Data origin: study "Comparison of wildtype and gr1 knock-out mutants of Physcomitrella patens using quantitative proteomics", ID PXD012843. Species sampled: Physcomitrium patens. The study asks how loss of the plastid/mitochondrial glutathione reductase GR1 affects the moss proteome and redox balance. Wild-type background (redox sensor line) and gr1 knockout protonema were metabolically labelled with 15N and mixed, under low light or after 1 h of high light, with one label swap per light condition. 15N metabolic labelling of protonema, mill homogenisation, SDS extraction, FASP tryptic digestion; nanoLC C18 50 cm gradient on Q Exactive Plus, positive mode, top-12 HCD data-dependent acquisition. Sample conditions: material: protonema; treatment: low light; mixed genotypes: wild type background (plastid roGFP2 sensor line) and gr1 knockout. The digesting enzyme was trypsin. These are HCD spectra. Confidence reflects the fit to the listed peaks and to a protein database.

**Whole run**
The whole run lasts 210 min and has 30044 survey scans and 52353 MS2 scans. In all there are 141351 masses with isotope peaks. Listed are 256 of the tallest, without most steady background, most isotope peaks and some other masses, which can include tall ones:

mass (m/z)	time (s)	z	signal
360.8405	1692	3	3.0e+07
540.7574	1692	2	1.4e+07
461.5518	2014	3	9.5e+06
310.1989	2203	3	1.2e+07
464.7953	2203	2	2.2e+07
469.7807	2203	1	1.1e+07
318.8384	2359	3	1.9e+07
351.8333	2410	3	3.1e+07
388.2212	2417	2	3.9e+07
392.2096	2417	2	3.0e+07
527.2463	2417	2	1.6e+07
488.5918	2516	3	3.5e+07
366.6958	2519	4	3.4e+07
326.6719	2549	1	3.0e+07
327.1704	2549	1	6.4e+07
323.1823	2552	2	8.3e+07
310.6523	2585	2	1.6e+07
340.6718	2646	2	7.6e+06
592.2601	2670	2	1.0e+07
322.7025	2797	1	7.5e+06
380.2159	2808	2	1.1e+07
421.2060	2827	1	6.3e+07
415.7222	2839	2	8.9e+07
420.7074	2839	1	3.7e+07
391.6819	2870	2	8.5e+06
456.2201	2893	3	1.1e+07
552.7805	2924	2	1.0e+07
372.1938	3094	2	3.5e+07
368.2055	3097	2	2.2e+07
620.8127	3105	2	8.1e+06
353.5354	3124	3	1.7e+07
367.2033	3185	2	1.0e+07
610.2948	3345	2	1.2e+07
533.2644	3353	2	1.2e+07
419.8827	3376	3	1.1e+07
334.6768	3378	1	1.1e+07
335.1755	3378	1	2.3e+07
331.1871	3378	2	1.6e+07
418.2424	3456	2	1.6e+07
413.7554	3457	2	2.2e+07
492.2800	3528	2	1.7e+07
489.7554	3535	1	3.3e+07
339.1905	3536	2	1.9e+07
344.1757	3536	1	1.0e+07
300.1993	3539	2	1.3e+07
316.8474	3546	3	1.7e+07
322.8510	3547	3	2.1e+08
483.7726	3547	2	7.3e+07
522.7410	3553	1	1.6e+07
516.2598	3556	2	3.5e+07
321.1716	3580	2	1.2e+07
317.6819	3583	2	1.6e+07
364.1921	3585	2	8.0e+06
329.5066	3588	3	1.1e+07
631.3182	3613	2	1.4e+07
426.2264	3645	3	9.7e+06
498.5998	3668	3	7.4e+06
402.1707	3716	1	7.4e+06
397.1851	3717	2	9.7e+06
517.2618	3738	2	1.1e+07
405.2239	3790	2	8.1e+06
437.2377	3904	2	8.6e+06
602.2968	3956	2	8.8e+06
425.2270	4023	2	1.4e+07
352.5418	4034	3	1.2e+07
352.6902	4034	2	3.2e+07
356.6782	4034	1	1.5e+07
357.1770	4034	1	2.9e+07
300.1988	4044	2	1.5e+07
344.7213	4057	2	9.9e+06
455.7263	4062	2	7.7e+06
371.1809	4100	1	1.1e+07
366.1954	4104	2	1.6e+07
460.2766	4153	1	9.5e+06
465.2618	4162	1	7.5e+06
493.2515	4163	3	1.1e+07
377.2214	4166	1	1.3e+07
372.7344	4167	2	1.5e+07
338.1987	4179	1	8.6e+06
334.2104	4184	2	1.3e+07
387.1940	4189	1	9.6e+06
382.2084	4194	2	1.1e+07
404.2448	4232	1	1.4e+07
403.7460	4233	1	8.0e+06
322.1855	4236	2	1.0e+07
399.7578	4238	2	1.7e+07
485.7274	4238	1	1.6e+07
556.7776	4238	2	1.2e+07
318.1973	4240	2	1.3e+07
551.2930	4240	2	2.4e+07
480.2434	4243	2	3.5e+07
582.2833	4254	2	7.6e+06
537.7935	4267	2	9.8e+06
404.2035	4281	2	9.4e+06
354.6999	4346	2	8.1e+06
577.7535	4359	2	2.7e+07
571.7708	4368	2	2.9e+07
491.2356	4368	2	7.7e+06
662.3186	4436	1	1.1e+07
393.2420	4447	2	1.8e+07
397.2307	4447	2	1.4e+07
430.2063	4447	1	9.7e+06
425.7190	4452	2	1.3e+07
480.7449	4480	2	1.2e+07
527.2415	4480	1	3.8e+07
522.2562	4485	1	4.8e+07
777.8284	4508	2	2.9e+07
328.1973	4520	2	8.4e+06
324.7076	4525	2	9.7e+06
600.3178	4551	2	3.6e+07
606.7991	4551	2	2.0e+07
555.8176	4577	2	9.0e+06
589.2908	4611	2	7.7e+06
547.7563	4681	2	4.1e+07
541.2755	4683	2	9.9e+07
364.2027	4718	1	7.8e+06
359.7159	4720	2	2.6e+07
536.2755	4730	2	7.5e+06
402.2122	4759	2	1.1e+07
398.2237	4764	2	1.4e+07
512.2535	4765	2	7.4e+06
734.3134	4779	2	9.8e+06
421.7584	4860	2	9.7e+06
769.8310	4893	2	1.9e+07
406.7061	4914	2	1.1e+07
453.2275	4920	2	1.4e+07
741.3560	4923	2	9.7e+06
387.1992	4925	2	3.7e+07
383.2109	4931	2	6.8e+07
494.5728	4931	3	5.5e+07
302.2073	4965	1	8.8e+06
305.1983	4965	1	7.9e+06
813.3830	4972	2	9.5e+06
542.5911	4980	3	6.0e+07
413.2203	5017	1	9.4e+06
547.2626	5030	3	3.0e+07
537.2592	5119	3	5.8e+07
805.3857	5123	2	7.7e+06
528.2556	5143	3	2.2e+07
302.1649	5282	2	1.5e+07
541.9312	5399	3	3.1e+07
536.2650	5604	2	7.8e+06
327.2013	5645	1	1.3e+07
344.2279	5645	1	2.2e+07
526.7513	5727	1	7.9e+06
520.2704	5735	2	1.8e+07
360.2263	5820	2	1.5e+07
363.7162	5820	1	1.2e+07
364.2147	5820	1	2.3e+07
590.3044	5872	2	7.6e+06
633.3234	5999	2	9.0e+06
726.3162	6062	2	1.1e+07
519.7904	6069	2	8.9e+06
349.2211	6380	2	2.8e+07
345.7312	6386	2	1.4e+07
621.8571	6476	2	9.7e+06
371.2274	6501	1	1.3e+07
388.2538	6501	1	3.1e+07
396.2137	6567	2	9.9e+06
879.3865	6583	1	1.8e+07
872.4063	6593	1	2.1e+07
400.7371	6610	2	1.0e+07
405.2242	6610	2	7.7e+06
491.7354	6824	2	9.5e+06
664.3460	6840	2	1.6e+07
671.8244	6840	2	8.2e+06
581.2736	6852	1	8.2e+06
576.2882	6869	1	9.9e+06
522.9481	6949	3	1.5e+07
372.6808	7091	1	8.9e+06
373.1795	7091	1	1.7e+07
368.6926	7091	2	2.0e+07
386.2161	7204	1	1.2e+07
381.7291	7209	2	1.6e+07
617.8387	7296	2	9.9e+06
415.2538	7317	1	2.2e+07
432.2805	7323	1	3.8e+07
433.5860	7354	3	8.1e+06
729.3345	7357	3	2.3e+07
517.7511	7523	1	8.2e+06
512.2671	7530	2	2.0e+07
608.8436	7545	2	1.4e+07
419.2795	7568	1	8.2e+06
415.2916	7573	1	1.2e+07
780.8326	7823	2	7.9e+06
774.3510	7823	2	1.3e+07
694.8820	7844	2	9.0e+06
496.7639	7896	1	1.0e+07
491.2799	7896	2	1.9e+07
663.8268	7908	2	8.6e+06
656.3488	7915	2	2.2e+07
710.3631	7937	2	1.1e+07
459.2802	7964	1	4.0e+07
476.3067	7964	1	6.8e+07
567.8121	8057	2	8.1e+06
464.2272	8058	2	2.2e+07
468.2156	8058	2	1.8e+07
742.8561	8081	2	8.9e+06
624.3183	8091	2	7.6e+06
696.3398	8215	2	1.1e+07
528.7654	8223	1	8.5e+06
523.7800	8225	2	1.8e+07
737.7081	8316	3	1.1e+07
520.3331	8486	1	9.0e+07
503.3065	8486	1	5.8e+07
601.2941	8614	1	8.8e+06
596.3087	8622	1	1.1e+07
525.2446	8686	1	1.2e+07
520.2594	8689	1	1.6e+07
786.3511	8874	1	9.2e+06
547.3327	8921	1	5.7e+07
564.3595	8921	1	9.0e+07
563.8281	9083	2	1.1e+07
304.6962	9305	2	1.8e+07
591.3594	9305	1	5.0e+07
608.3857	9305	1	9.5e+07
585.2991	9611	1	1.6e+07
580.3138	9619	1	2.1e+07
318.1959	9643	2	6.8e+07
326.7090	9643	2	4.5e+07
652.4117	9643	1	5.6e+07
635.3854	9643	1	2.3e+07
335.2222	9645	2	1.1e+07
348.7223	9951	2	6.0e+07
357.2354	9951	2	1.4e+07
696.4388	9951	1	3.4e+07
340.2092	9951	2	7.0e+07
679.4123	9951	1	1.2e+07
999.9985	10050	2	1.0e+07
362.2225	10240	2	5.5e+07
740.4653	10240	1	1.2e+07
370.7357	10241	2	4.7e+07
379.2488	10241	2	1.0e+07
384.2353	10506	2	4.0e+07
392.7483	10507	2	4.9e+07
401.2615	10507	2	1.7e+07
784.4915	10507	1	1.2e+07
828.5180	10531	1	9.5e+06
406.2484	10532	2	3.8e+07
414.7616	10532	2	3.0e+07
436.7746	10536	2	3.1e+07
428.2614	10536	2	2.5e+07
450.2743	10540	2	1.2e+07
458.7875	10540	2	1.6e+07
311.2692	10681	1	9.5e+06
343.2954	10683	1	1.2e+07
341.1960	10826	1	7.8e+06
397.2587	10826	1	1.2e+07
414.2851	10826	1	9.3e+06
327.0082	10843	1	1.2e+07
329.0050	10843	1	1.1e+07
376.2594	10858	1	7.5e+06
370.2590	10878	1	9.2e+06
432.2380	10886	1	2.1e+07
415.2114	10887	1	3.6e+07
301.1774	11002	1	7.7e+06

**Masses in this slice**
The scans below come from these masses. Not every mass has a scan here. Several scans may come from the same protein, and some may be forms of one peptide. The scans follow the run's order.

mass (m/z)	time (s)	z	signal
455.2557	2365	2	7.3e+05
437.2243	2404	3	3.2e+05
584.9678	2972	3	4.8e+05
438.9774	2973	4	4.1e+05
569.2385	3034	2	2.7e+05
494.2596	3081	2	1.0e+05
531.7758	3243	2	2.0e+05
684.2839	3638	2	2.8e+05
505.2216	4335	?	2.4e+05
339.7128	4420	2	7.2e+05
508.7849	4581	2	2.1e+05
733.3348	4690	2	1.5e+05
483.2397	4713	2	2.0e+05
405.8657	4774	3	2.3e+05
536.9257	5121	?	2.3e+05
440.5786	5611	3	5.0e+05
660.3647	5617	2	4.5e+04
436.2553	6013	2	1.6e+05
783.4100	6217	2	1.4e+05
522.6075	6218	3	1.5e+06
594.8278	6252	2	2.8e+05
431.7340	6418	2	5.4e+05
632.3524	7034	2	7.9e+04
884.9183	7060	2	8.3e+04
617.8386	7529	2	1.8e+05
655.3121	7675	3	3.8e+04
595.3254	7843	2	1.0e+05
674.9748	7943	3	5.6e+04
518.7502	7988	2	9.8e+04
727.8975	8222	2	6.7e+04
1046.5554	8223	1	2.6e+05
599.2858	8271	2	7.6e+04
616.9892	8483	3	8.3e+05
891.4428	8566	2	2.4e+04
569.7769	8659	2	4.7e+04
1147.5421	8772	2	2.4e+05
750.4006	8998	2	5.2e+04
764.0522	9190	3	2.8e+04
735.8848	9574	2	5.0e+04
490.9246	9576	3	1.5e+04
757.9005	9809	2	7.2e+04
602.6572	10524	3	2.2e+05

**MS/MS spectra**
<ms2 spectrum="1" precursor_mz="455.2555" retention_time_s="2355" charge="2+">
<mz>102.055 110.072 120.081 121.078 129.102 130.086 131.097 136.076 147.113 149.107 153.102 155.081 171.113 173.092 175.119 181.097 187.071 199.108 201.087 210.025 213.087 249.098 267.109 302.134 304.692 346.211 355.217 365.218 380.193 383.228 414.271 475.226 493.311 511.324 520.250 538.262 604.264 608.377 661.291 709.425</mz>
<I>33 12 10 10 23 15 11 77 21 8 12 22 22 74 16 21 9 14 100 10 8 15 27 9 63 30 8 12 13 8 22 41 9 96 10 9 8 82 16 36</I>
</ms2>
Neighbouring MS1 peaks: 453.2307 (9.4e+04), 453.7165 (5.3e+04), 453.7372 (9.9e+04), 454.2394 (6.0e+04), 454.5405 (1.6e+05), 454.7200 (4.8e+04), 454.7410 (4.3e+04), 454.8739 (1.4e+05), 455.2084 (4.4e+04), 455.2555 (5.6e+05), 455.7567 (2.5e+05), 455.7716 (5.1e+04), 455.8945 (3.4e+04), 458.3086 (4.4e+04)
Candidates:
- AETPPPAVK, probability 0.99
From: Legume lectin domain-containing protein (LOC112279185, A9SGF7)
What each peak is:
| m/z | ion |
|---|---|
| 102.055 | imm E |
| 129.102 | y1-H2O |
| 130.086 | y1-NH3 |
| 147.113 | y1 |
| 171.113 | internal AV |
| 173.092 | a2 |
| 181.097 | internal TP-H2O |
| 199.108 | internal TP |
| 201.087 | b2 |
| 302.134 | b3 |
| 304.692 | y6^2 |
| 346.211 | y7-H2O^2 |
| 355.217 | y7^2 |
| 365.218 | internal PPAV |
| 414.271 | y4 |
| 511.324 | y5 |
| 608.377 | y6 |
| 709.425 | y7 |

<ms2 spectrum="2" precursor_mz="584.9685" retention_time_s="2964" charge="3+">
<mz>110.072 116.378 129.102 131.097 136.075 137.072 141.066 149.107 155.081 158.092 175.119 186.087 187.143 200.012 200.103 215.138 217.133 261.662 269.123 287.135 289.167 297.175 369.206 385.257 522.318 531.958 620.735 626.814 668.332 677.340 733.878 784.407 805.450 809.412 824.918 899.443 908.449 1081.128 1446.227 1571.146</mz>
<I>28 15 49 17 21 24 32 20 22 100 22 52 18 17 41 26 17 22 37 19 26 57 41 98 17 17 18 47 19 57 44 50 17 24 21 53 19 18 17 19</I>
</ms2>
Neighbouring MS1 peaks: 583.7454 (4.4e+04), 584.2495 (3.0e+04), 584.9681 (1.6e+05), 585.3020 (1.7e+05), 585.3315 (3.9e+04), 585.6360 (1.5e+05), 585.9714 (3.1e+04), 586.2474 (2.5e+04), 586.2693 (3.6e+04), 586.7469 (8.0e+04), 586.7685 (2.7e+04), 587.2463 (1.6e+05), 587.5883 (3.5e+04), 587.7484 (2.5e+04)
Candidates:
- NATLTGEKETDAHPIR, probability 0.99
From: Tr-type G domain-containing protein (LOC112284808, A9U245)
What each peak is:
| m/z | ion |
|---|---|
| 110.072 | imm H |
| 158.092 | a2 |
| 175.119 | y1 |
| 186.087 | b2 |
| 187.143 | internal TL-CO |
| 215.138 | internal TL |
| 261.662 | y4^2 |
| 269.123 | b3-H2O |
| 287.135 | b3 |
| 297.175 | y5^2 |
| 385.257 | y3 |
| 522.318 | y4 |
| 626.814 | y11^2 |
| 668.332 | y12-H2O^2 |
| 677.340 | y12^2 |
| 733.878 | y13^2 |
| 784.407 | y14^2 |
| 809.412 | y7 |

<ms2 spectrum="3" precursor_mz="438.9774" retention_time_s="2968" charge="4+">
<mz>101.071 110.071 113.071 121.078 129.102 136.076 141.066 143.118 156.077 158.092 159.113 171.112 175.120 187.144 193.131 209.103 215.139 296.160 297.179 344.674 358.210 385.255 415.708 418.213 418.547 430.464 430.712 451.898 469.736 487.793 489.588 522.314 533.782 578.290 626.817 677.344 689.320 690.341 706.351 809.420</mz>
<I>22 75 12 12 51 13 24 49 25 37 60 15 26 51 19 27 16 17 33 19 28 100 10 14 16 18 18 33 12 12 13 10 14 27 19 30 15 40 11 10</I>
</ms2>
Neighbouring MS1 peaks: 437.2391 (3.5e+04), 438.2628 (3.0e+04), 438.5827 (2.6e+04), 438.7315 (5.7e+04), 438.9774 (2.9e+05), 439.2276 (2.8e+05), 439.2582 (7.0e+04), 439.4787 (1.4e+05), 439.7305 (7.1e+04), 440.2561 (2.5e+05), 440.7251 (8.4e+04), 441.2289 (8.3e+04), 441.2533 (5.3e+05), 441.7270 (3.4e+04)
The same neutral mass as scan 2, in a different charge state and at about the same time. Shared peaks include that scan's y1, y3, y4, y5^2, y7, y11^2 and y12^2.
Candidates:
- NATLTGEKETDAHPIR, probability 0.99
From: Tr-type G domain-containing protein (LOC112284808, A9U245)
What each peak is:
| m/z | ion |
|---|---|
| 110.071 | imm H |
| 158.092 | a2 |
| 175.120 | y1 |
| 187.144 | internal TL-CO |
| 193.131 | y3^2 |
| 209.103 | internal AH |
| 215.139 | internal TL |
| 297.179 | y5^2 |
| 385.255 | y3 |
| 418.213 | y11^3 |
| 418.547 | y11^3 13C |
| 451.898 | y12^3 |
| 469.736 | y8^2 |
| 489.588 | y13^3 |
| 522.314 | y4 |
| 533.782 | y9^2 |
| 626.817 | y11^2 |
| 677.344 | y12^2 |
| 809.420 | y7 |

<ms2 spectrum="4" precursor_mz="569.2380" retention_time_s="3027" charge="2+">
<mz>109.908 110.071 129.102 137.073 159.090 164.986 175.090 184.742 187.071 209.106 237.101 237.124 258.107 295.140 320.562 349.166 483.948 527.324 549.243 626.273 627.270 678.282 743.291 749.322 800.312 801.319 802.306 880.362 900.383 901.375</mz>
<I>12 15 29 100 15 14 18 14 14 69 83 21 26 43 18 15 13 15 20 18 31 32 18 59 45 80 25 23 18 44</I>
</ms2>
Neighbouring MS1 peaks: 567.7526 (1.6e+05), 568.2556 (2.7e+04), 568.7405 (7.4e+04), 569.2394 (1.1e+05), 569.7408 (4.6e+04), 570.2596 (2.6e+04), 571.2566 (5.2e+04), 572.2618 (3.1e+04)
Candidates:
- EGAMAEENMR, probability 0.99
From: a variant or close relative of Tr-type G domain-containing protein (LOC112284808, A9U245)
What each peak is:
| m/z | ion |
|---|---|
| 187.071 | b2 |
| 258.107 | b3 |
| 549.243 | y4 |
| 678.282 | y5 |
| 749.322 | y6 |
| 880.362 | y7 |

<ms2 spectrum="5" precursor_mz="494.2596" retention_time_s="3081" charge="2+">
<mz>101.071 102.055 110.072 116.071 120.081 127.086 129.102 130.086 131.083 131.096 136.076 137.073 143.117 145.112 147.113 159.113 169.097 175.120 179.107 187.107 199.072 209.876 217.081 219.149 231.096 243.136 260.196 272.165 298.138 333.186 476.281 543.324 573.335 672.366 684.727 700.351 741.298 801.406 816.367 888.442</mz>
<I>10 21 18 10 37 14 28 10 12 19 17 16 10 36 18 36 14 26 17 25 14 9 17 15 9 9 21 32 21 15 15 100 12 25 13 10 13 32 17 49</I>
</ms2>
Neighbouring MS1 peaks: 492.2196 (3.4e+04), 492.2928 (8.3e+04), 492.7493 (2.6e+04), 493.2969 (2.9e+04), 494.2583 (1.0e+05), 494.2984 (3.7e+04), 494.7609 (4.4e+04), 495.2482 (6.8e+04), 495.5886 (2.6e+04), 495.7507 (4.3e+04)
Candidates:
- VSEEPISAR, probability 0.99
From: Aminotransferase class I/classII large domain-containing protein (LOC112275594, A0A2K1L488)
What each peak is:
| m/z | ion |
|---|---|
| 102.055 | imm E |
| 159.113 | a2 |
| 169.097 | b2-H2O |
| 175.120 | y1 |
| 187.107 | b2 |
| 199.072 | internal SE-H2O |
| 217.081 | internal SE |
| 272.165 | y5^2 |
| 298.138 | b3-H2O |
| 333.186 | y3 |
| 543.324 | y5 |
| 672.366 | y6 |
| 801.406 | y7 |
| 888.442 | y8 |

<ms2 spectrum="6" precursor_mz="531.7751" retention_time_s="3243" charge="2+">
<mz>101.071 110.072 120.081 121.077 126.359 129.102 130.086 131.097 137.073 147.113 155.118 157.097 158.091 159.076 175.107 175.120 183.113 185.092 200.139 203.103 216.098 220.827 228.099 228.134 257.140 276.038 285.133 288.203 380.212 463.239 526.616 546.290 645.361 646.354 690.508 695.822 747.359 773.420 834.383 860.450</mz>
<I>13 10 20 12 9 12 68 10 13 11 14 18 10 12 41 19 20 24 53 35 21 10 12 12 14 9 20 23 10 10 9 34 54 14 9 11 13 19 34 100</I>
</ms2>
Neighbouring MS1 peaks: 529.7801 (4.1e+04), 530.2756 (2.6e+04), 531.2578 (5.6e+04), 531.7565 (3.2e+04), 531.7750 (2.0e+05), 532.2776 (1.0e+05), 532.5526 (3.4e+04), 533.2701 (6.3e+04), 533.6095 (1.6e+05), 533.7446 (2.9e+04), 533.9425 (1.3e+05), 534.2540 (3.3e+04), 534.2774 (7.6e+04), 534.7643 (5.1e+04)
Candidates:
- TTSQVEELR, probability 0.99
From: L-threonate dehydrogenase (LOC112275917, A0A2K1IJ05)
What each peak is:
| m/z | ion |
|---|---|
| 101.071 | imm Q |
| 158.091 | y1-NH3 |
| 175.107 | a2 |
| 175.120 | y1 |
| 185.092 | b2-H2O |
| 200.139 | internal QV-CO |
| 203.103 | b2 |
| 216.098 | internal SQ |
| 228.134 | internal QV |
| 288.203 | y2 |
| 546.290 | y4 |
| 645.361 | y5 |
| 773.420 | y6 |
| 860.450 | y7 |

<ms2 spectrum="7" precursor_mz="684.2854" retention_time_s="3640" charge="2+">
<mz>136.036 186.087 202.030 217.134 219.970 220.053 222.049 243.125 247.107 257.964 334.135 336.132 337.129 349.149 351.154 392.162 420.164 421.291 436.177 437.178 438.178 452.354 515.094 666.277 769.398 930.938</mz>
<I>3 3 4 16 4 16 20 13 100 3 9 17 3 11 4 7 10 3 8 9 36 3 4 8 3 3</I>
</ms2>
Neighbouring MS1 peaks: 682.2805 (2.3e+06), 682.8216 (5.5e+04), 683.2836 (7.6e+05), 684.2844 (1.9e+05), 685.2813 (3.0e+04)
Candidates: not identified

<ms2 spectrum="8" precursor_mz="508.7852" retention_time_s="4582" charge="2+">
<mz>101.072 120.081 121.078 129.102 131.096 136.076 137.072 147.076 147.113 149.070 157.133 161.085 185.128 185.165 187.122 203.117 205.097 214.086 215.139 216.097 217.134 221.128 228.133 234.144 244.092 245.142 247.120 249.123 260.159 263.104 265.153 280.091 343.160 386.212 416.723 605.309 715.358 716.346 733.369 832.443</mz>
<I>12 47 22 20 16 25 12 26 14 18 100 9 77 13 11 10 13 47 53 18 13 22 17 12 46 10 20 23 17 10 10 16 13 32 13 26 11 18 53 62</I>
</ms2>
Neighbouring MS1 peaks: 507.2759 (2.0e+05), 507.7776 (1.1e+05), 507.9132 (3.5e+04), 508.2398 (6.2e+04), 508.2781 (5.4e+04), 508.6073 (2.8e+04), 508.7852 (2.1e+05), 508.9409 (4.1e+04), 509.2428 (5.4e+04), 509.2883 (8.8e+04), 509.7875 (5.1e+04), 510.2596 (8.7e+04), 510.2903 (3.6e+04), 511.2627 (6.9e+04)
Candidates:
- ALVQEELSK, probability 0.99
From: Clustered mitochondria protein homolog (LOC112293433, A0A2K1J799)
What each peak is:
| m/z | ion |
|---|---|
| 101.072 | imm Q |
| 129.102 | y1-H2O |
| 147.113 | y1 |
| 157.133 | a2 |
| 185.128 | b2 |
| 234.144 | y2 |
| 416.723 | y7^2 |
| 605.309 | y5 |
| 715.358 | y6-H2O |
| 716.346 | y6-NH3 |
| 733.369 | y6 |
| 832.443 | y7 |

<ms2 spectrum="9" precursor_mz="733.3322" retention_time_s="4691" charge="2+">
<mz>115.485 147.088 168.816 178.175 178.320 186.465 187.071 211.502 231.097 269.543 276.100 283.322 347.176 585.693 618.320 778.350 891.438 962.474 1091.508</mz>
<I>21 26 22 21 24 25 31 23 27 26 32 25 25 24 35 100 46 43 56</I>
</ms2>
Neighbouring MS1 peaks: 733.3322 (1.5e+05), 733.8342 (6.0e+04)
Candidates:
- GESTEALC[Carbamidomethyl]SENIR, probability 0.99
From: Aminotransferase class I/classII large domain-containing protein (LOC112275594, A0A2K1L488)
What each peak is:
| m/z | ion |
|---|---|
| 187.071 | b2 |
| 231.097 | internal TE |
| 618.320 | y5 |
| 778.350 | y6 |
| 891.438 | y7 |
| 962.474 | y8 |
| 1091.508 | y9 |

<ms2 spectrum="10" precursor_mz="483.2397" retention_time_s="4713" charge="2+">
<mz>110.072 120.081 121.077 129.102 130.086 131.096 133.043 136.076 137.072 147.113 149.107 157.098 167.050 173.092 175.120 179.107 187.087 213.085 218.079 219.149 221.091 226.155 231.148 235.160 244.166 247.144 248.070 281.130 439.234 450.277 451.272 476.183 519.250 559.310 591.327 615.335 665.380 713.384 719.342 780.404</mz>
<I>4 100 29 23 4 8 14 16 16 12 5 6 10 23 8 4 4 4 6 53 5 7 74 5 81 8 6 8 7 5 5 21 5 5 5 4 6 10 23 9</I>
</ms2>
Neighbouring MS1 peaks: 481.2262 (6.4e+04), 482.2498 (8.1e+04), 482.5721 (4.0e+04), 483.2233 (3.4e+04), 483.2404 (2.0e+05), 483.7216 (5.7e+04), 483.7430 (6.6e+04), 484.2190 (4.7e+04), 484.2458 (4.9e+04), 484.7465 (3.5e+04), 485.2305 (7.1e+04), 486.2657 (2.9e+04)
Candidates:
- FVC[Carbamidomethyl]SIDPK, probability 0.95
From: Legume lectin domain-containing protein (LOC112279185, A9SGF7)
What each peak is:
| m/z | ion |
|---|---|
| 120.081 | imm F |
| 129.102 | y1-H2O |
| 130.086 | y1-NH3 |
| 133.043 | imm C(cam) |
| 147.113 | y1 |
| 213.085 | internal DP |
| 219.149 | a2 |
| 226.155 | y2-H2O |
| 244.166 | y2 |
| 247.144 | b2 |
| 248.070 | internal C[Carbamidomethyl]S |
| 476.183 | internal C[Carbamidomethyl]SID |
| 559.310 | y5 |
| 719.342 | y6 |

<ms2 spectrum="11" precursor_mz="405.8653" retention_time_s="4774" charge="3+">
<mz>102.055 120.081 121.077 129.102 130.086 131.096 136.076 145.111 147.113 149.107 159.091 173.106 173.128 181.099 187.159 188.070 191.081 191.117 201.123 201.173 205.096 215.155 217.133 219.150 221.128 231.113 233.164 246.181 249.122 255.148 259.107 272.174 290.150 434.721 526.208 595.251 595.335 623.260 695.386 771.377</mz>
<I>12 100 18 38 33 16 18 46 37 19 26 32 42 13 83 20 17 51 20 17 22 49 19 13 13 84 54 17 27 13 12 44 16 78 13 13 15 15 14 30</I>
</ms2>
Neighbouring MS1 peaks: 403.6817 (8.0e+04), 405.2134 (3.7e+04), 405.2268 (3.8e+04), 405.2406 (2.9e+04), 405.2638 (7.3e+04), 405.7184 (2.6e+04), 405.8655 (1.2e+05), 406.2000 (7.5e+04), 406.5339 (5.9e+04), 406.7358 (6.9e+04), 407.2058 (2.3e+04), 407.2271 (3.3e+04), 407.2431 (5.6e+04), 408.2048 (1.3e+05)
Candidates:
- EFAPDC[Carbamidomethyl]HLVK, probability 0.90
From: NAD-dependent epimerase/dehydratase domain-containing protein (LOC112287615, A0A2K1JYE5)
What each peak is:
| m/z | ion |
|---|---|
| 102.055 | a1 |
| 120.081 | imm F |
| 129.102 | y1-H2O |
| 130.086 | y1-NH3 |
| 147.113 | y1 |
| 246.181 | y2 |
| 249.122 | a2 |
| 259.107 | b2-H2O |
| 290.150 | y7^3 |
| 434.721 | y7^2 |
| 526.208 | internal DC[Carbamidomethyl]HL |
| 623.260 | internal PDC[Carbamidomethyl]HL |
| 771.377 | y6 |

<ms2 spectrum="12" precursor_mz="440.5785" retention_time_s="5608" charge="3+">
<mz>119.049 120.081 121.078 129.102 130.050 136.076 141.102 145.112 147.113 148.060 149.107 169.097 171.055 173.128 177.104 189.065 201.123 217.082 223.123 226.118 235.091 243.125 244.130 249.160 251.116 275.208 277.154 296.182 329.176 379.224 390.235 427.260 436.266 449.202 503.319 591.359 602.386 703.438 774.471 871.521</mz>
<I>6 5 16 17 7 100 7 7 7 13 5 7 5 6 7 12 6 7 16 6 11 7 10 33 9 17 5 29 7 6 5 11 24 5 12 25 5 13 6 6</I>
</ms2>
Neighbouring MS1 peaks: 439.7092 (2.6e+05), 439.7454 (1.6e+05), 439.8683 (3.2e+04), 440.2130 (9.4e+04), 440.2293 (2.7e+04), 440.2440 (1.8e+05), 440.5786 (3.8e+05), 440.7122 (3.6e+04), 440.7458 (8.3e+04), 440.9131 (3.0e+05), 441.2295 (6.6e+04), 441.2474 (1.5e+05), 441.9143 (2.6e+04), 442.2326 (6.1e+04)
Candidates:
- YLGDPATVIDKK, probability 0.99
From: Legume lectin domain-containing protein (LOC112279185, A9SGF7)
What each peak is:
| m/z | ion |
|---|---|
| 129.102 | y1-H2O |
| 136.076 | imm Y |
| 141.102 | internal PA-CO |
| 147.113 | y1 |
| 169.097 | internal PA |
| 173.128 | internal TV-CO |
| 201.123 | internal TV |
| 244.130 | internal DK |
| 249.160 | a2 |
| 275.208 | y2 |
| 277.154 | b2 |
| 379.224 | y7-NH3^2 |
| 390.235 | y3 |
| 427.260 | y8-H2O^2 |
| 436.266 | y8^2 |
| 449.202 | b4 |
| 503.319 | y4 |
| 602.386 | y5 |
| 703.438 | y6 |
| 774.471 | y7 |
| 871.521 | y8 |

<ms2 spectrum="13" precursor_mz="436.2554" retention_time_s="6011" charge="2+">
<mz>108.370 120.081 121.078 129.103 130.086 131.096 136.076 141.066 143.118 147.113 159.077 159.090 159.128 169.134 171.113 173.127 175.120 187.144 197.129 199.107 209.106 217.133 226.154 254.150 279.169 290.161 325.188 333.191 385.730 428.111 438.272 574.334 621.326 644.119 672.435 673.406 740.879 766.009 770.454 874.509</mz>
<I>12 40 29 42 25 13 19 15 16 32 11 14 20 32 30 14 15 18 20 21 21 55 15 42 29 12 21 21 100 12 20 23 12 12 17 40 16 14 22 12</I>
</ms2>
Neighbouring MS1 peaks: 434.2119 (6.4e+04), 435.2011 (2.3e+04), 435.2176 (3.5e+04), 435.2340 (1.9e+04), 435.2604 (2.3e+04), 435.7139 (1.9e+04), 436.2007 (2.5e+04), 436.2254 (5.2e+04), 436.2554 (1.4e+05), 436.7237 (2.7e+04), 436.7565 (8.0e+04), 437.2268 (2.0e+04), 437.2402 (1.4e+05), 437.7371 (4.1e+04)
Candidates:
- TPVQLWK, probability 0.95
From: Legume lectin domain-containing protein (LOC112279185, A9SGF7)
What each peak is:
| m/z | ion |
|---|---|
| 129.103 | y1-H2O |
| 130.086 | y1-NH3 |
| 147.113 | y1 |
| 159.090 | imm W |
| 171.113 | a2 |
| 199.107 | b2 |
| 325.188 | internal PVQ |
| 333.191 | y2 |
| 385.730 | y6^2 |
| 438.272 | internal PVQL |
| 574.334 | y4 |
| 673.406 | y5 |
| 770.454 | y6 |

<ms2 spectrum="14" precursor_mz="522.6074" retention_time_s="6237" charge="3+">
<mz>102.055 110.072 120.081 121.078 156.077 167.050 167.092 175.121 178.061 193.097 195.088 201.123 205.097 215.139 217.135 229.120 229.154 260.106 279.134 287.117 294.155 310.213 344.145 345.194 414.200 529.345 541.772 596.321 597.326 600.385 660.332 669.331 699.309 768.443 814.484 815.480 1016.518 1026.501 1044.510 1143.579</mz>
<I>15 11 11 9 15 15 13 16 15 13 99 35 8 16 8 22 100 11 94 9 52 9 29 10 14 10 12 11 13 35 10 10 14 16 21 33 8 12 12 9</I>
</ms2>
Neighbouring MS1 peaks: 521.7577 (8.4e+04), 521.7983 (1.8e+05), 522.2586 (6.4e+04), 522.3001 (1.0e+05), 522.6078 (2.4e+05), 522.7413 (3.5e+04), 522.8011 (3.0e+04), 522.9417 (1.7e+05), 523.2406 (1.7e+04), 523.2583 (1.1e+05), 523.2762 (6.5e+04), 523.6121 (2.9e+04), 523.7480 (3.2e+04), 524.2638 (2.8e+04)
Candidates:
- GHVFEEVQRPGTPL, probability 0.90
From: Tr-type G domain-containing protein (LOC112284808, A9U245)
What each peak is:
| m/z | ion |
|---|---|
| 102.055 | imm E |
| 110.072 | imm H |
| 120.081 | imm F |
| 167.092 | a2 |
| 195.088 | b2 |
| 229.154 | y2 |
| 294.155 | b3 |
| 541.772 | b9^2 |
| 660.332 | b12-H2O^2 |
| 669.331 | b12^2 |
| 699.309 | b6 |
| 768.443 | y7 |

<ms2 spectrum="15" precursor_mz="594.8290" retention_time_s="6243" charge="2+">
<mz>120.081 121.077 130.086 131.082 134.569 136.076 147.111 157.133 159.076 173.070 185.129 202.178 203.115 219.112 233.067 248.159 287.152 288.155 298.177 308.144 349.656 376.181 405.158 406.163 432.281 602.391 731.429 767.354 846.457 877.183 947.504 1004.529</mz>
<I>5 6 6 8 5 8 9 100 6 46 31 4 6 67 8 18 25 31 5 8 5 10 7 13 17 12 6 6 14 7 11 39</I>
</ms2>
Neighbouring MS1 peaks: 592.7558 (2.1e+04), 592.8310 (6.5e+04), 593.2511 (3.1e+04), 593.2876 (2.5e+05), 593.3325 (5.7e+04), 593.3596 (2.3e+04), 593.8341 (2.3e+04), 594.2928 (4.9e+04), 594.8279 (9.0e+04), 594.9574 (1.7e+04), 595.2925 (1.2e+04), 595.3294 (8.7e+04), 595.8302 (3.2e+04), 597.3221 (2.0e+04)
Candidates:
- ALGTDEAVALTK, probability 0.99
From: L-threonate dehydrogenase (LOC112275917, A0A2K1IJ05)
What each peak is:
| m/z | ion |
|---|---|
| 130.086 | y1-NH3 |
| 131.082 | internal GT-CO |
| 147.111 | y1 |
| 157.133 | a2 |
| 159.076 | internal GT |
| 185.129 | b2 |
| 248.159 | y2 |
| 432.281 | y4 |
| 602.391 | y6 |
| 731.429 | y7 |
| 846.457 | y8 |
| 947.504 | y9 |
| 1004.529 | y10 |

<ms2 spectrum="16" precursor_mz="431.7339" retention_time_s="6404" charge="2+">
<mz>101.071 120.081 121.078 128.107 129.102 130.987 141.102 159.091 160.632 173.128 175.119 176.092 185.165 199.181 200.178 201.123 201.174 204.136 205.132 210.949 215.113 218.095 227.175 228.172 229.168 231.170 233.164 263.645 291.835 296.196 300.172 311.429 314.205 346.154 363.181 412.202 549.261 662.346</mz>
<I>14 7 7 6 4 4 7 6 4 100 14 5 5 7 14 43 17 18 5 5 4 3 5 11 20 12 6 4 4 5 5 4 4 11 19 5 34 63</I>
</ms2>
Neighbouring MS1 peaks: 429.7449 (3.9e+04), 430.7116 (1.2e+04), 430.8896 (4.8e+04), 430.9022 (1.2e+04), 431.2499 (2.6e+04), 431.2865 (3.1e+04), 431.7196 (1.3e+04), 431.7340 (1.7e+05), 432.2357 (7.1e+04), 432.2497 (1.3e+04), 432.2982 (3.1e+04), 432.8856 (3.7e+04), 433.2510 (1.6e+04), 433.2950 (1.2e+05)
Candidates:
- TVIWMGR, probability 0.90
From: Tr-type G domain-containing protein (LOC112284808, A9U245)
What each peak is:
| m/z | ion |
|---|---|
| 159.091 | imm W |
| 173.128 | a2 |
| 175.119 | y1 |
| 201.123 | b2 |
| 215.113 | y2-NH3 |
| 296.196 | b3-H2O |
| 300.172 | internal IW |
| 314.205 | b3 |
| 346.154 | y3-NH3 |
| 363.181 | y3 |
| 549.261 | y4 |
| 662.346 | y5 |

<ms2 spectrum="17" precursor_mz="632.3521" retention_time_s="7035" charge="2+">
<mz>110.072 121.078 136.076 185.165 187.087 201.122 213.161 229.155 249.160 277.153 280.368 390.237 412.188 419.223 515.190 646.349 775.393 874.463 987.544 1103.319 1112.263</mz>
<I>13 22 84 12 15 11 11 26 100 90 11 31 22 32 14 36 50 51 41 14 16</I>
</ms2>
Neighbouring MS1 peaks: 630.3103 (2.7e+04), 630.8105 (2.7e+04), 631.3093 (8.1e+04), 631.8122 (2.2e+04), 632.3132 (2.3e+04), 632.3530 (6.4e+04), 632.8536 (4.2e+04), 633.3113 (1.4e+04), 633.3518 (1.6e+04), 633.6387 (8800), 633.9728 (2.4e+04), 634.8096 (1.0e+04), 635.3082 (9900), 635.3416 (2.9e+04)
Candidates:
- LYIVEGGIGAGSK, probability 0.90
From: L-threonate dehydrogenase (LOC112275917, A0A2K1IJ05)
What each peak is:
| m/z | ion |
|---|---|
| 136.076 | imm Y |
| 185.165 | internal IV-CO |
| 213.161 | internal IV |
| 249.160 | a2 |
| 277.153 | b2 |
| 390.237 | b3 |
| 419.223 | y5 |
| 646.349 | y8 |
| 775.393 | y9 |
| 874.463 | y10 |
| 987.544 | y11 |

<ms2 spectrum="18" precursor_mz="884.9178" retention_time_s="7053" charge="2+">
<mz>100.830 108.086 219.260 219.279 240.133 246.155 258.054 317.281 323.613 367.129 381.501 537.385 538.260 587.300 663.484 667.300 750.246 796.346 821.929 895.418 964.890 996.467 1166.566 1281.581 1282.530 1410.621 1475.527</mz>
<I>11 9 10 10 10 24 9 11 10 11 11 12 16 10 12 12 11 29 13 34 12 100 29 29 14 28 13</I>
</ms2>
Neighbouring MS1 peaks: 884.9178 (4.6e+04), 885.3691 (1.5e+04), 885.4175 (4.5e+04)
Candidates:
- LSGTEDGITVEEYEAR, probability 0.99
From: L-threonate dehydrogenase (LOC112275917, A0A2K1IJ05)
What each peak is:
| m/z | ion |
|---|---|
| 240.133 | b3-H2O |
| 246.155 | y2 |
| 538.260 | y4 |
| 667.300 | y5 |
| 796.346 | y6 |
| 895.418 | y7 |
| 996.467 | y8 |
| 1166.566 | y10 |
| 1281.581 | y11 |
| 1410.621 | y12 |

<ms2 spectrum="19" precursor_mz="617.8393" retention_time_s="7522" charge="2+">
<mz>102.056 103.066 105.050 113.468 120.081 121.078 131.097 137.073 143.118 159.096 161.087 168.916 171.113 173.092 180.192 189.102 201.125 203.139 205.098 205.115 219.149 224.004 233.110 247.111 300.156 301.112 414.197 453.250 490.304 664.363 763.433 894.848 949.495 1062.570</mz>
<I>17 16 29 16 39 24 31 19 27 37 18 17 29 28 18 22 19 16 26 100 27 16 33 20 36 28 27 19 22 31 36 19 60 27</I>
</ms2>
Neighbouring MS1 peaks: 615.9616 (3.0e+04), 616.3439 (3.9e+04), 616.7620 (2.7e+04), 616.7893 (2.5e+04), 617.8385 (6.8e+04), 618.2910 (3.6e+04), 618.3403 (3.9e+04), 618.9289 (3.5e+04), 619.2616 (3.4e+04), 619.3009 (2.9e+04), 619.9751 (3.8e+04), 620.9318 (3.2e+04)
Candidates:
- ATLGEVSSPFVK, probability 0.90
From: Coatomer subunit alpha (LOC112279039, A0A2K1L2U3)
What each peak is:
| m/z | ion |
|---|---|
| 102.056 | imm E |
| 120.081 | imm F |
| 173.092 | b2 |
| 300.156 | internal LGE |
| 490.304 | y4 |
| 664.363 | y6 |
| 763.433 | y7 |
| 949.495 | y9 |
| 1062.570 | y10 |

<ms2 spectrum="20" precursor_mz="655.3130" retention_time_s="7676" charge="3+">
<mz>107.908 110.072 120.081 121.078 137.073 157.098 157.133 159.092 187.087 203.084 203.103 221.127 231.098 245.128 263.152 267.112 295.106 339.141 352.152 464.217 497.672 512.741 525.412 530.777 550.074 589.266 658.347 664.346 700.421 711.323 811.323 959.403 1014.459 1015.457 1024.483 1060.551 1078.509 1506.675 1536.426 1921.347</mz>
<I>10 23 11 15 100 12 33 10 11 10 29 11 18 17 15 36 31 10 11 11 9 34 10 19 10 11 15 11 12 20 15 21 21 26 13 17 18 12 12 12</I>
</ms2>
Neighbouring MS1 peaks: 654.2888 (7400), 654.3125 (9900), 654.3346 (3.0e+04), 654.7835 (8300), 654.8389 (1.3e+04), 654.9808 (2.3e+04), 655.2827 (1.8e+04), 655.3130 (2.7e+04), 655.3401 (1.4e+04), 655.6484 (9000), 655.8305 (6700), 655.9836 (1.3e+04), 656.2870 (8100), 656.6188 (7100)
Candidates:
- ALEDLSYFPHESPAGSSR via the M+1 peak, probability 0.60
From: a variant or close relative of Aminotransferase class I/classII large domain-containing protein (LOC112275594, A0A2K1L488), if the peptide is right
What each peak is:
| m/z | ion |
|---|---|
| 110.072 | imm H |
| 120.081 | imm F |
| 157.133 | a2 |
| 245.128 | y2-NH3 |
| 464.217 | y9^2 |
| 512.741 | y10^2 |
| 711.323 | y13^2 |
| 1024.483 | y10 |

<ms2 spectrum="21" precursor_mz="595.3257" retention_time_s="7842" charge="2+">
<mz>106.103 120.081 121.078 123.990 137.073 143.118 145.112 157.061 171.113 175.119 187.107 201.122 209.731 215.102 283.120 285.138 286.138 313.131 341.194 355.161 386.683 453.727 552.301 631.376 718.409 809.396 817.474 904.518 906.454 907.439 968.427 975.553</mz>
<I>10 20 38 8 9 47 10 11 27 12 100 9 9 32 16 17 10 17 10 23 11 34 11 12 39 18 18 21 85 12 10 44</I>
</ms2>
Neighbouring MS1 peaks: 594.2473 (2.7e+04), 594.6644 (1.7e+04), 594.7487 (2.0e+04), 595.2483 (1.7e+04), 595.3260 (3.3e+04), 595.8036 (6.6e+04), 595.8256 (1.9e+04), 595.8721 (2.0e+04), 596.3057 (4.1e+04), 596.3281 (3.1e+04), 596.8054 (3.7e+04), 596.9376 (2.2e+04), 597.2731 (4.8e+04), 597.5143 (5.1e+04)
Candidates:
- DVASVSIETLR, probability 0.99
From: L-threonate dehydrogenase (LOC112275917, A0A2K1IJ05)
What each peak is:
| m/z | ion |
|---|---|
| 143.118 | internal VA-CO |
| 171.113 | internal VA |
| 175.119 | y1 |
| 187.107 | a2 |
| 201.122 | internal SI |
| 215.102 | b2 |
| 286.138 | b3 |
| 355.161 | b4-H2O |
| 631.376 | y5 |
| 718.409 | y6 |
| 817.474 | y7 |
| 904.518 | y8 |
| 975.553 | y9 |

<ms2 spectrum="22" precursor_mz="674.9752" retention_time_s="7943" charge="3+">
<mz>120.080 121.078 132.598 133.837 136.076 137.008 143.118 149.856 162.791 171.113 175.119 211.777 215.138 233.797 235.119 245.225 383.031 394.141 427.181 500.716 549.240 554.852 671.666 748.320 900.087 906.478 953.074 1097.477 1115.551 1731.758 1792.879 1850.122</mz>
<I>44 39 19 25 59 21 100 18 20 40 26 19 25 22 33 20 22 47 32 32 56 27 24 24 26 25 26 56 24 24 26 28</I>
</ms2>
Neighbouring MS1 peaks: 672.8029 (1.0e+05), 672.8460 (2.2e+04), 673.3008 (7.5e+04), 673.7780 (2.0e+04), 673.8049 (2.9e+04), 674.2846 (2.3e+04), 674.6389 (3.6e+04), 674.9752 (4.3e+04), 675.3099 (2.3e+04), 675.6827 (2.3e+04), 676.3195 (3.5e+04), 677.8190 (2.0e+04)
Candidates:
- GLEDLSYFPHESPAGSC[Carbamidomethyl]R via the M+1 peak, probability 0.60
From: Aminotransferase class I/classII large domain-containing protein (LOC112275594, A0A2K1L488), if the peptide is right
What each peak is:
| m/z | ion |
|---|---|
| 120.080 | imm F |
| 136.076 | imm Y |
| 143.118 | a2 |
| 171.113 | b2 |
| 175.119 | y1 |
| 235.119 | internal PH |
| 500.716 | y9^2 |
| 549.240 | y10^2 |
| 1097.477 | y10 |

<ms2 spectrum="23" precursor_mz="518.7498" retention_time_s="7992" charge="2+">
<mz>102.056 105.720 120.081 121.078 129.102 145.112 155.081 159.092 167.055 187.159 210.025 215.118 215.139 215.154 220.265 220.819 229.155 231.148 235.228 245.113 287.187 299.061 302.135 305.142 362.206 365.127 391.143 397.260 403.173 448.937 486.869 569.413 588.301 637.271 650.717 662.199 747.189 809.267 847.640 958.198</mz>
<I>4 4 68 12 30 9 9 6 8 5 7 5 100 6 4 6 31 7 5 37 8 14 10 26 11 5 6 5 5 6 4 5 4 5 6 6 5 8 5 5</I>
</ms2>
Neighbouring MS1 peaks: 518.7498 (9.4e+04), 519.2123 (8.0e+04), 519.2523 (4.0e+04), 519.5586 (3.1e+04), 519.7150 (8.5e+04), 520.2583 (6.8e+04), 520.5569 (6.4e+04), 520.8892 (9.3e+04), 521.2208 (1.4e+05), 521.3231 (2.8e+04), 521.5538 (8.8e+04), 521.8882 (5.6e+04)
Candidates:
- KIWC[Carbamidomethyl]FGPE, probability 0.60
From: Tr-type G domain-containing protein (LOC112284808, A9U245), if the peptide is right
What each peak is:
| m/z | ion |
|---|---|
| 102.056 | imm E |
| 120.081 | imm F |
| 159.092 | imm W |
| 245.113 | y2 |
| 302.135 | y3 |
| 365.127 | internal C[Carbamidomethyl]FG |
| 588.301 | b4 |

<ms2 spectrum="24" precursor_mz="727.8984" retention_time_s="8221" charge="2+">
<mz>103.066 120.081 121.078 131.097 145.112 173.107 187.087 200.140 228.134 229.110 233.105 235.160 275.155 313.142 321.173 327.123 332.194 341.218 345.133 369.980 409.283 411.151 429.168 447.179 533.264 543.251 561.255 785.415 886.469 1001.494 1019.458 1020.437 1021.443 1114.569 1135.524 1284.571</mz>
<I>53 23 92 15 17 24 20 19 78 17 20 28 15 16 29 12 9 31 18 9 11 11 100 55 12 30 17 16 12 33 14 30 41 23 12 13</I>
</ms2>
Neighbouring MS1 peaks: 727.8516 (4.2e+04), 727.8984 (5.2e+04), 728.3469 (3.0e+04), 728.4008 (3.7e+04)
Candidates:
- INLLDTPDQIANK, probability 0.99
From: tryptophan--tRNA ligase (LOC112290144, A0A7I4F2J7)
What each peak is:
| m/z | ion |
|---|---|
| 200.140 | a2 |
| 228.134 | b2 |
| 332.194 | y3 |
| 341.218 | b3 |
| 785.415 | y7 |
| 886.469 | y8 |
| 1001.494 | y9 |
| 1114.569 | y10 |

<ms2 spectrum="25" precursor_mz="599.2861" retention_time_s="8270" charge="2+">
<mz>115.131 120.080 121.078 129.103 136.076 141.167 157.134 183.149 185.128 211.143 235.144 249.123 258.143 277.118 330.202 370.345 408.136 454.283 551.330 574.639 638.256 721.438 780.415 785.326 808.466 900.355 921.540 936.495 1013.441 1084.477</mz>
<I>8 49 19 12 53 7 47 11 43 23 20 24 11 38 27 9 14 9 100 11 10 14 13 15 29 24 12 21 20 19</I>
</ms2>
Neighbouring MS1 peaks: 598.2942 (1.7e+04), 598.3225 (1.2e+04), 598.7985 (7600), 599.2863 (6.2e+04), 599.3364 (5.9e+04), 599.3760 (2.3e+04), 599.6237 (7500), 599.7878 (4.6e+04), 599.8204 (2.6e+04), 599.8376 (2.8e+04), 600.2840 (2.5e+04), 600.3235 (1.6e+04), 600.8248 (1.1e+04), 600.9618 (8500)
Candidates:
- IAIDFC[Carbamidomethyl]EAMK, probability 0.99
From: L-ascorbate peroxidase (LOC112273052, A0A2K1L9S9)
What each peak is:
| m/z | ion |
|---|---|
| 120.080 | imm F |
| 129.103 | y1-H2O |
| 157.134 | a2 |
| 185.128 | b2 |
| 638.256 | y5 |
| 785.326 | y6 |
| 900.355 | y7 |
| 1013.441 | y8 |
| 1084.477 | y9 |

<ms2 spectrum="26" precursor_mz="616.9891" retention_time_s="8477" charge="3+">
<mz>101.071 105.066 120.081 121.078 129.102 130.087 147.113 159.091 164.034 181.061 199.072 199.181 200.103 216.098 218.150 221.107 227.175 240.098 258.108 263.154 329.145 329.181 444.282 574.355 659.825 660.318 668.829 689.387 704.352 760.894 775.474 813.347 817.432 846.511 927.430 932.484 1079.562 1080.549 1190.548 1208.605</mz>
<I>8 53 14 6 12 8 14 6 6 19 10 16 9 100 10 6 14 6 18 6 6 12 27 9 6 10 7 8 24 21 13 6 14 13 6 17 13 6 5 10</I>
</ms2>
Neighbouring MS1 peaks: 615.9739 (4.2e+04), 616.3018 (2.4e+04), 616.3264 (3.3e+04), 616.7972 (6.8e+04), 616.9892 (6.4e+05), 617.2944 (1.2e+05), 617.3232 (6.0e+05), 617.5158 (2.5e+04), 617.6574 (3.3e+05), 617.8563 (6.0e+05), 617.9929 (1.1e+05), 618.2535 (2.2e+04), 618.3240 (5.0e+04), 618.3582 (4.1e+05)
Candidates:
- SQILAQEFGWDKDLAK, probability 0.99
From: Tr-type G domain-containing protein (LOC112284808, A9U245)
What each peak is:
| m/z | ion |
|---|---|
| 101.071 | imm Q |
| 120.081 | imm F |
| 129.102 | y1-H2O |
| 130.087 | y1-NH3 |
| 147.113 | y1 |
| 159.091 | imm W |
| 199.072 | b2-NH3 |
| 199.181 | internal IL-CO |
| 200.103 | internal AQ |
| 216.098 | b2 |
| 218.150 | y2 |
| 227.175 | internal IL |
| 240.098 | internal QE-H2O |
| 258.108 | internal QE |
| 329.145 | internal AQE |
| 329.181 | b3 |
| 574.355 | y5 |
| 659.825 | y11-H2O^2 |
| 660.318 | y11-NH3^2 |
| 668.829 | y11^2 |
| 689.387 | y6 |
| 704.352 | y12^2 |
| 760.894 | y13^2 |
| 817.432 | y14^2 |
| 932.484 | y8 |
| 1079.562 | y9 |
| 1208.605 | y10 |

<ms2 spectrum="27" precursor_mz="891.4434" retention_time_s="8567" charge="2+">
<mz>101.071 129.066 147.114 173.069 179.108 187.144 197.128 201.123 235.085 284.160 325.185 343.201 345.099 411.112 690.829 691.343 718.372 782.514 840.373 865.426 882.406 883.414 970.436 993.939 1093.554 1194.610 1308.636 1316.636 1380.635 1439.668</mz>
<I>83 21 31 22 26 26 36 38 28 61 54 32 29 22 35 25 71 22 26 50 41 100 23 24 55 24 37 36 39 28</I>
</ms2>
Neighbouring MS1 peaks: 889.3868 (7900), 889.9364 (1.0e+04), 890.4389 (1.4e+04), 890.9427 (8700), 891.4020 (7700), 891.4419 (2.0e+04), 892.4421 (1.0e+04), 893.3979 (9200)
Candidates:
- LTQMNTDLFGGGDSVVK, probability 0.90
From: Coatomer subunit alpha (LOC112279039, A0A2K1L2U3)
What each peak is:
| m/z | ion |
|---|---|
| 101.071 | imm Q |
| 147.114 | y1 |
| 187.144 | a2 |
| 197.128 | b2-H2O |
| 325.185 | b3-H2O |
| 343.201 | b3 |
| 718.372 | y8 |
| 865.426 | y9 |
| 1093.554 | y11 |
| 1194.610 | y12 |
| 1308.636 | y13 |
| 1439.668 | y14 |

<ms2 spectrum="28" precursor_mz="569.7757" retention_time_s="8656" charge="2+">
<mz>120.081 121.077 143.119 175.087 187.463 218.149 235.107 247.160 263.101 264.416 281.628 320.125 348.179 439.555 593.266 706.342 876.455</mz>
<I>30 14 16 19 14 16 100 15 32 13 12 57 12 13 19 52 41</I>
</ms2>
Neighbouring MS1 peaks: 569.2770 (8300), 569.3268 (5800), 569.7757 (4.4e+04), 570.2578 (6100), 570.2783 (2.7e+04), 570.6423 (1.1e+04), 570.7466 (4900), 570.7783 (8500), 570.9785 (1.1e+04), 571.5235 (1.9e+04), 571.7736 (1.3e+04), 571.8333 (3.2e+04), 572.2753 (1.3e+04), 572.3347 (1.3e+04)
Candidates:
- DFGIIMDEAK, probability 0.99
From: L-threonate dehydrogenase (LOC112275917, A0A2K1IJ05)
What each peak is:
| m/z | ion |
|---|---|
| 120.081 | imm F |
| 218.149 | y2 |
| 235.107 | a2 |
| 263.101 | b2 |
| 320.125 | b3 |
| 593.266 | y5 |
| 706.342 | y6 |
| 876.455 | y8 |

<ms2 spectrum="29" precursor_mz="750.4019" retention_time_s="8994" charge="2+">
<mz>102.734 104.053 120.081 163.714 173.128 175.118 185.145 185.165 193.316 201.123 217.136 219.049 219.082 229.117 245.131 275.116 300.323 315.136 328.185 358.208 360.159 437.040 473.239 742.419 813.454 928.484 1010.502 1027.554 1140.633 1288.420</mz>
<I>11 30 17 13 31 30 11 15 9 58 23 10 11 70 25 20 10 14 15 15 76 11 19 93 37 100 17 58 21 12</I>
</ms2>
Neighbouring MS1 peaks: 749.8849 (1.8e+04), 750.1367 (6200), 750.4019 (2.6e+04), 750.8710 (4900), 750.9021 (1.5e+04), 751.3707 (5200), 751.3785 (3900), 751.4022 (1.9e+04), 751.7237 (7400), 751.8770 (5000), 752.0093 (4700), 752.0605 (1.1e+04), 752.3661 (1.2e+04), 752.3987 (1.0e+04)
Candidates:
- DLMLVDAPVSGGVAR, probability 0.99
From: L-threonate dehydrogenase (LOC112275917, A0A2K1IJ05)
What each peak is:
| m/z | ion |
|---|---|
| 104.053 | imm M |
| 175.118 | y1 |
| 201.123 | a2 |
| 217.136 | internal LM-CO |
| 229.117 | b2 |
| 245.131 | internal LM |
| 328.185 | internal LVD |
| 360.159 | b3 |
| 473.239 | b4 |
| 742.419 | y8 |
| 813.454 | y9 |
| 928.484 | y10 |
| 1027.554 | y11 |
| 1140.633 | y12 |

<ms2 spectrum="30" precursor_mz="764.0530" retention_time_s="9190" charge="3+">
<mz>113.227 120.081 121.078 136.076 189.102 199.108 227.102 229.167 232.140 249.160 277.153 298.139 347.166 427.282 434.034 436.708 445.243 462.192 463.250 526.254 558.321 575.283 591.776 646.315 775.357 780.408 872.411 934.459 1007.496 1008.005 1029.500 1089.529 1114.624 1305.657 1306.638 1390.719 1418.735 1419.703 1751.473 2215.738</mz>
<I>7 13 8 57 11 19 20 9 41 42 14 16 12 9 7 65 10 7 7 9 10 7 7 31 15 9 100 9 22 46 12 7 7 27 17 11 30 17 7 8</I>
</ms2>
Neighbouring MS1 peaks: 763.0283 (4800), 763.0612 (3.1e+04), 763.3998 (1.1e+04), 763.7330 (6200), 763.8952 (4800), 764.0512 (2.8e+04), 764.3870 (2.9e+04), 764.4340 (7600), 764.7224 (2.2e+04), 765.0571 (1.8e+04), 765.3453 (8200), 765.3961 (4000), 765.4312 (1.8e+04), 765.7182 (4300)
Candidates:
- LYFEARPLEEGLPEAIDDGR, probability 0.99
From: Tr-type G domain-containing protein (LOC112284808, A9U245)
What each peak is:
| m/z | ion |
|---|---|
| 120.081 | imm F |
| 136.076 | imm Y |
| 199.108 | internal PE-CO |
| 227.102 | internal PE |
| 232.140 | y2 |
| 249.160 | a2 |
| 277.153 | b2 |
| 298.139 | internal PEA |
| 347.166 | y3 |
| 436.708 | y8^2 |
| 462.192 | y4 |
| 526.254 | internal PLEEG |
| 575.283 | y5 |
| 646.315 | y6 |
| 775.357 | y7 |
| 780.408 | b6 |
| 872.411 | y8 |
| 1007.496 | y18^2 |
| 1008.005 | y18^2 13C |
| 1305.657 | b11 |
| 1418.735 | b12 |

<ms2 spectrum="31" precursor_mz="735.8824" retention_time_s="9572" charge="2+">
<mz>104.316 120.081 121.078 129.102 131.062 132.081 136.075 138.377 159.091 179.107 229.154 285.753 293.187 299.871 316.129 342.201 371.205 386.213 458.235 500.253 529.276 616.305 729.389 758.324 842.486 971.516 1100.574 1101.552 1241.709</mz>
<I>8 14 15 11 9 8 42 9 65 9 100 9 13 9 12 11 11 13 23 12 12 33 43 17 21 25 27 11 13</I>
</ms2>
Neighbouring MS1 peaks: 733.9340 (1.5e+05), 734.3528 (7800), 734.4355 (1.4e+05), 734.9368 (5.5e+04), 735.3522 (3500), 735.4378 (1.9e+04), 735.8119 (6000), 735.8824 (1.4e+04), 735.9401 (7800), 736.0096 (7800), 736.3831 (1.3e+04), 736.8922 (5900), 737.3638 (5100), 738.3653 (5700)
Candidates:
- LAWEEILSAPGER, probability 0.99
From: Phosphoglycerate mutase-like protein (LOC112289698, A0A7I4AM57)
What each peak is:
| m/z | ion |
|---|---|
| 159.091 | imm W |
| 316.129 | internal WE |
| 371.205 | b3 |
| 458.235 | y4 |
| 500.253 | b4 |
| 529.276 | y5 |
| 616.305 | y6 |
| 729.389 | y7 |
| 842.486 | y8 |
| 971.516 | y9 |
| 1100.574 | y10 |

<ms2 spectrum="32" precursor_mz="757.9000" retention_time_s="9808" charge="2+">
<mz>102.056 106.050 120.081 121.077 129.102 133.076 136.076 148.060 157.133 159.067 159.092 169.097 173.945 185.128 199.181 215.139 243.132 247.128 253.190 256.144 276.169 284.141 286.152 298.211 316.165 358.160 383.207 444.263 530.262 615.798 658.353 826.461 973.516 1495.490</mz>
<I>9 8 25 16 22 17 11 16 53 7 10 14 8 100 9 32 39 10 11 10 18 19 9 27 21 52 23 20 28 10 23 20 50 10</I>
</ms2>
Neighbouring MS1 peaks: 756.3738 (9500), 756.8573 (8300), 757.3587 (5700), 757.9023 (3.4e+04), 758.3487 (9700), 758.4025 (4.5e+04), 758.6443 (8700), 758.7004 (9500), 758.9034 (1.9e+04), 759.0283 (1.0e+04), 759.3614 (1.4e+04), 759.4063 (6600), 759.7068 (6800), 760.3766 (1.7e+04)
Candidates:
- ALLEDPAFKPWVE, probability 0.99
From: L-ascorbate peroxidase (LOC112273052, A0A2K1L9S9)
What each peak is:
| m/z | ion |
|---|---|
| 102.056 | imm E |
| 120.081 | imm F |
| 148.060 | y1 |
| 157.133 | a2 |
| 159.092 | imm W |
| 169.097 | internal PA |
| 185.128 | b2 |
| 215.139 | internal LE-CO |
| 243.132 | internal LE |
| 247.128 | y2 |
| 256.144 | internal PW-CO |
| 276.169 | internal FK |
| 284.141 | internal PW |
| 298.211 | b3 |
| 316.165 | internal PAF |
| 358.160 | internal LED |
| 383.207 | internal PWV |
| 444.263 | internal PAFK |
| 530.262 | y4 |
| 658.353 | y5 |
| 973.516 | y8 |

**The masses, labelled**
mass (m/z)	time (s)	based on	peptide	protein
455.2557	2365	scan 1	AETPPPAVK	Legume lectin domain-containing protein (A9SGF7)
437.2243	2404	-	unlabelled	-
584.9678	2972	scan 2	NATLTGEKETDAHPIR	Tr-type G domain-containing protein (A9U245)
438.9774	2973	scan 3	NATLTGEKETDAHPIR	Tr-type G domain-containing protein (A9U245)
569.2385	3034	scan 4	EGAMAEENMR	a variant or close relative of Tr-type G domain-containing protein (A9U245)
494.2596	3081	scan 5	VSEEPISAR	Aminotransferase class I/classII large domain-containing protein (A0A2K1L488)
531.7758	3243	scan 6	TTSQVEELR	L-threonate dehydrogenase (A0A2K1IJ05)
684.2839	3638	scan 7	unlabelled	-
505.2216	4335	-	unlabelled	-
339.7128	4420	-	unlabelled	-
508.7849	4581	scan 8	ALVQEELSK	Clustered mitochondria protein homolog (A0A2K1J799)
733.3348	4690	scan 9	GESTEALC[Carbamidomethyl]SENIR	Aminotransferase class I/classII large domain-containing protein (A0A2K1L488)
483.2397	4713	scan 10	FVC[Carbamidomethyl]SIDPK	Legume lectin domain-containing protein (A9SGF7)
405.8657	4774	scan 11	EFAPDC[Carbamidomethyl]HLVK	NAD-dependent epimerase/dehydratase domain-containing protein (A0A2K1JYE5)
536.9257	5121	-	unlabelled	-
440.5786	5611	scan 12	YLGDPATVIDKK	Legume lectin domain-containing protein (A9SGF7)
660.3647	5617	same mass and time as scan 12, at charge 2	YLGDPATVIDKK	Legume lectin domain-containing protein (A9SGF7)
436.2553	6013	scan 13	TPVQLWK	Legume lectin domain-containing protein (A9SGF7)
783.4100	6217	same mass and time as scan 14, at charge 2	GHVFEEVQRPGTPL	Tr-type G domain-containing protein (A9U245)
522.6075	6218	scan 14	GHVFEEVQRPGTPL	Tr-type G domain-containing protein (A9U245)
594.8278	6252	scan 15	ALGTDEAVALTK	L-threonate dehydrogenase (A0A2K1IJ05)
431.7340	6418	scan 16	TVIWMGR	Tr-type G domain-containing protein (A9U245)
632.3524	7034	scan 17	LYIVEGGIGAGSK	L-threonate dehydrogenase (A0A2K1IJ05)
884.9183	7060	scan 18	LSGTEDGITVEEYEAR	L-threonate dehydrogenase (A0A2K1IJ05)
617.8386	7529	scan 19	ATLGEVSSPFVK	Coatomer subunit alpha (A0A2K1L2U3)
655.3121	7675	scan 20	ALEDLSYFPHESPAGSSR via the M+1 peak (uncertain)	a variant or close relative of Aminotransferase class I/classII large domain-containing protein (A0A2K1L488), if the peptide is right
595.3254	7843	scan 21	DVASVSIETLR	L-threonate dehydrogenase (A0A2K1IJ05)
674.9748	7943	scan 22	GLEDLSYFPHESPAGSC[Carbamidomethyl]R via the M+1 peak (uncertain)	Aminotransferase class I/classII large domain-containing protein (A0A2K1L488), if the peptide is right
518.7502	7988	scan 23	KIWC[Carbamidomethyl]FGPE (uncertain)	Tr-type G domain-containing protein (A9U245), if the peptide is right
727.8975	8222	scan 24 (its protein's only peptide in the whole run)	INLLDTPDQIANK	tryptophan--tRNA ligase (A0A7I4F2J7) (rests on one peptide)
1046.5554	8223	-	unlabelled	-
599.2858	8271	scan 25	IAIDFC[Carbamidomethyl]EAMK	L-ascorbate peroxidase (A0A2K1L9S9)
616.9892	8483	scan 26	SQILAQEFGWDKDLAK	Tr-type G domain-containing protein (A9U245)
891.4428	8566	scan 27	LTQMNTDLFGGGDSVVK	Coatomer subunit alpha (A0A2K1L2U3)
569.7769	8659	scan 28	DFGIIMDEAK	L-threonate dehydrogenase (A0A2K1IJ05)
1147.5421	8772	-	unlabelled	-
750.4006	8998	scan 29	DLMLVDAPVSGGVAR	L-threonate dehydrogenase (A0A2K1IJ05)
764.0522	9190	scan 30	LYFEARPLEEGLPEAIDDGR	Tr-type G domain-containing protein (A9U245)
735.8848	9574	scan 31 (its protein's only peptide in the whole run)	LAWEEILSAPGER	Phosphoglycerate mutase-like protein (A0A7I4AM57) (rests on one peptide)
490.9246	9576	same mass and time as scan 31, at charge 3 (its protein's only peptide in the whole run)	LAWEEILSAPGER	Phosphoglycerate mutase-like protein (A0A7I4AM57) (rests on one peptide)
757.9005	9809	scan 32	ALLEDPAFKPWVE	L-ascorbate peroxidase (A0A2K1L9S9)
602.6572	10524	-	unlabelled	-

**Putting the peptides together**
- Scans 1, 10, 12 and 13: 4 peptides of Legume lectin domain-containing protein (LOC112279185, A9SGF7). These scans cover residues 24-32, 42-49, 86-92 and 200-211 of its 297 residues.
- Scans 2, 3, 4, 14, 16, 26 and 30: 6 peptides of Tr-type G domain-containing protein (LOC112284808, A9U245) or of its close relatives. Scan 23 may belong here too.
- Scans 5 and 9: 2 peptides of Aminotransferase class I/classII large domain-containing protein (LOC112275594, A0A2K1L488). These scans cover residues 337-345 and 1021-1033 of its 1082 residues. Scans 20 and 22 may belong here too.
- Scans 6, 15, 17, 18, 21, 28 and 29: 7 peptides of L-threonate dehydrogenase (LOC112275917, A0A2K1IJ05). These scans cover residues 167-179, 250-259, 438-452, 724-735, 847-857, 952-960 and 1254-1269 of its 1399 residues.
- Scans 19 and 27: 2 peptides of Coatomer subunit alpha (LOC112279039, A0A2K1L2U3). These scans cover residues 181-197 and 484-495 of its 1221 residues.
- Scans 25 and 32: 2 peptides of L-ascorbate peroxidase (LOC112273052, A0A2K1L9S9). These scans cover residues 74-83 and 207-219 of its 300 residues.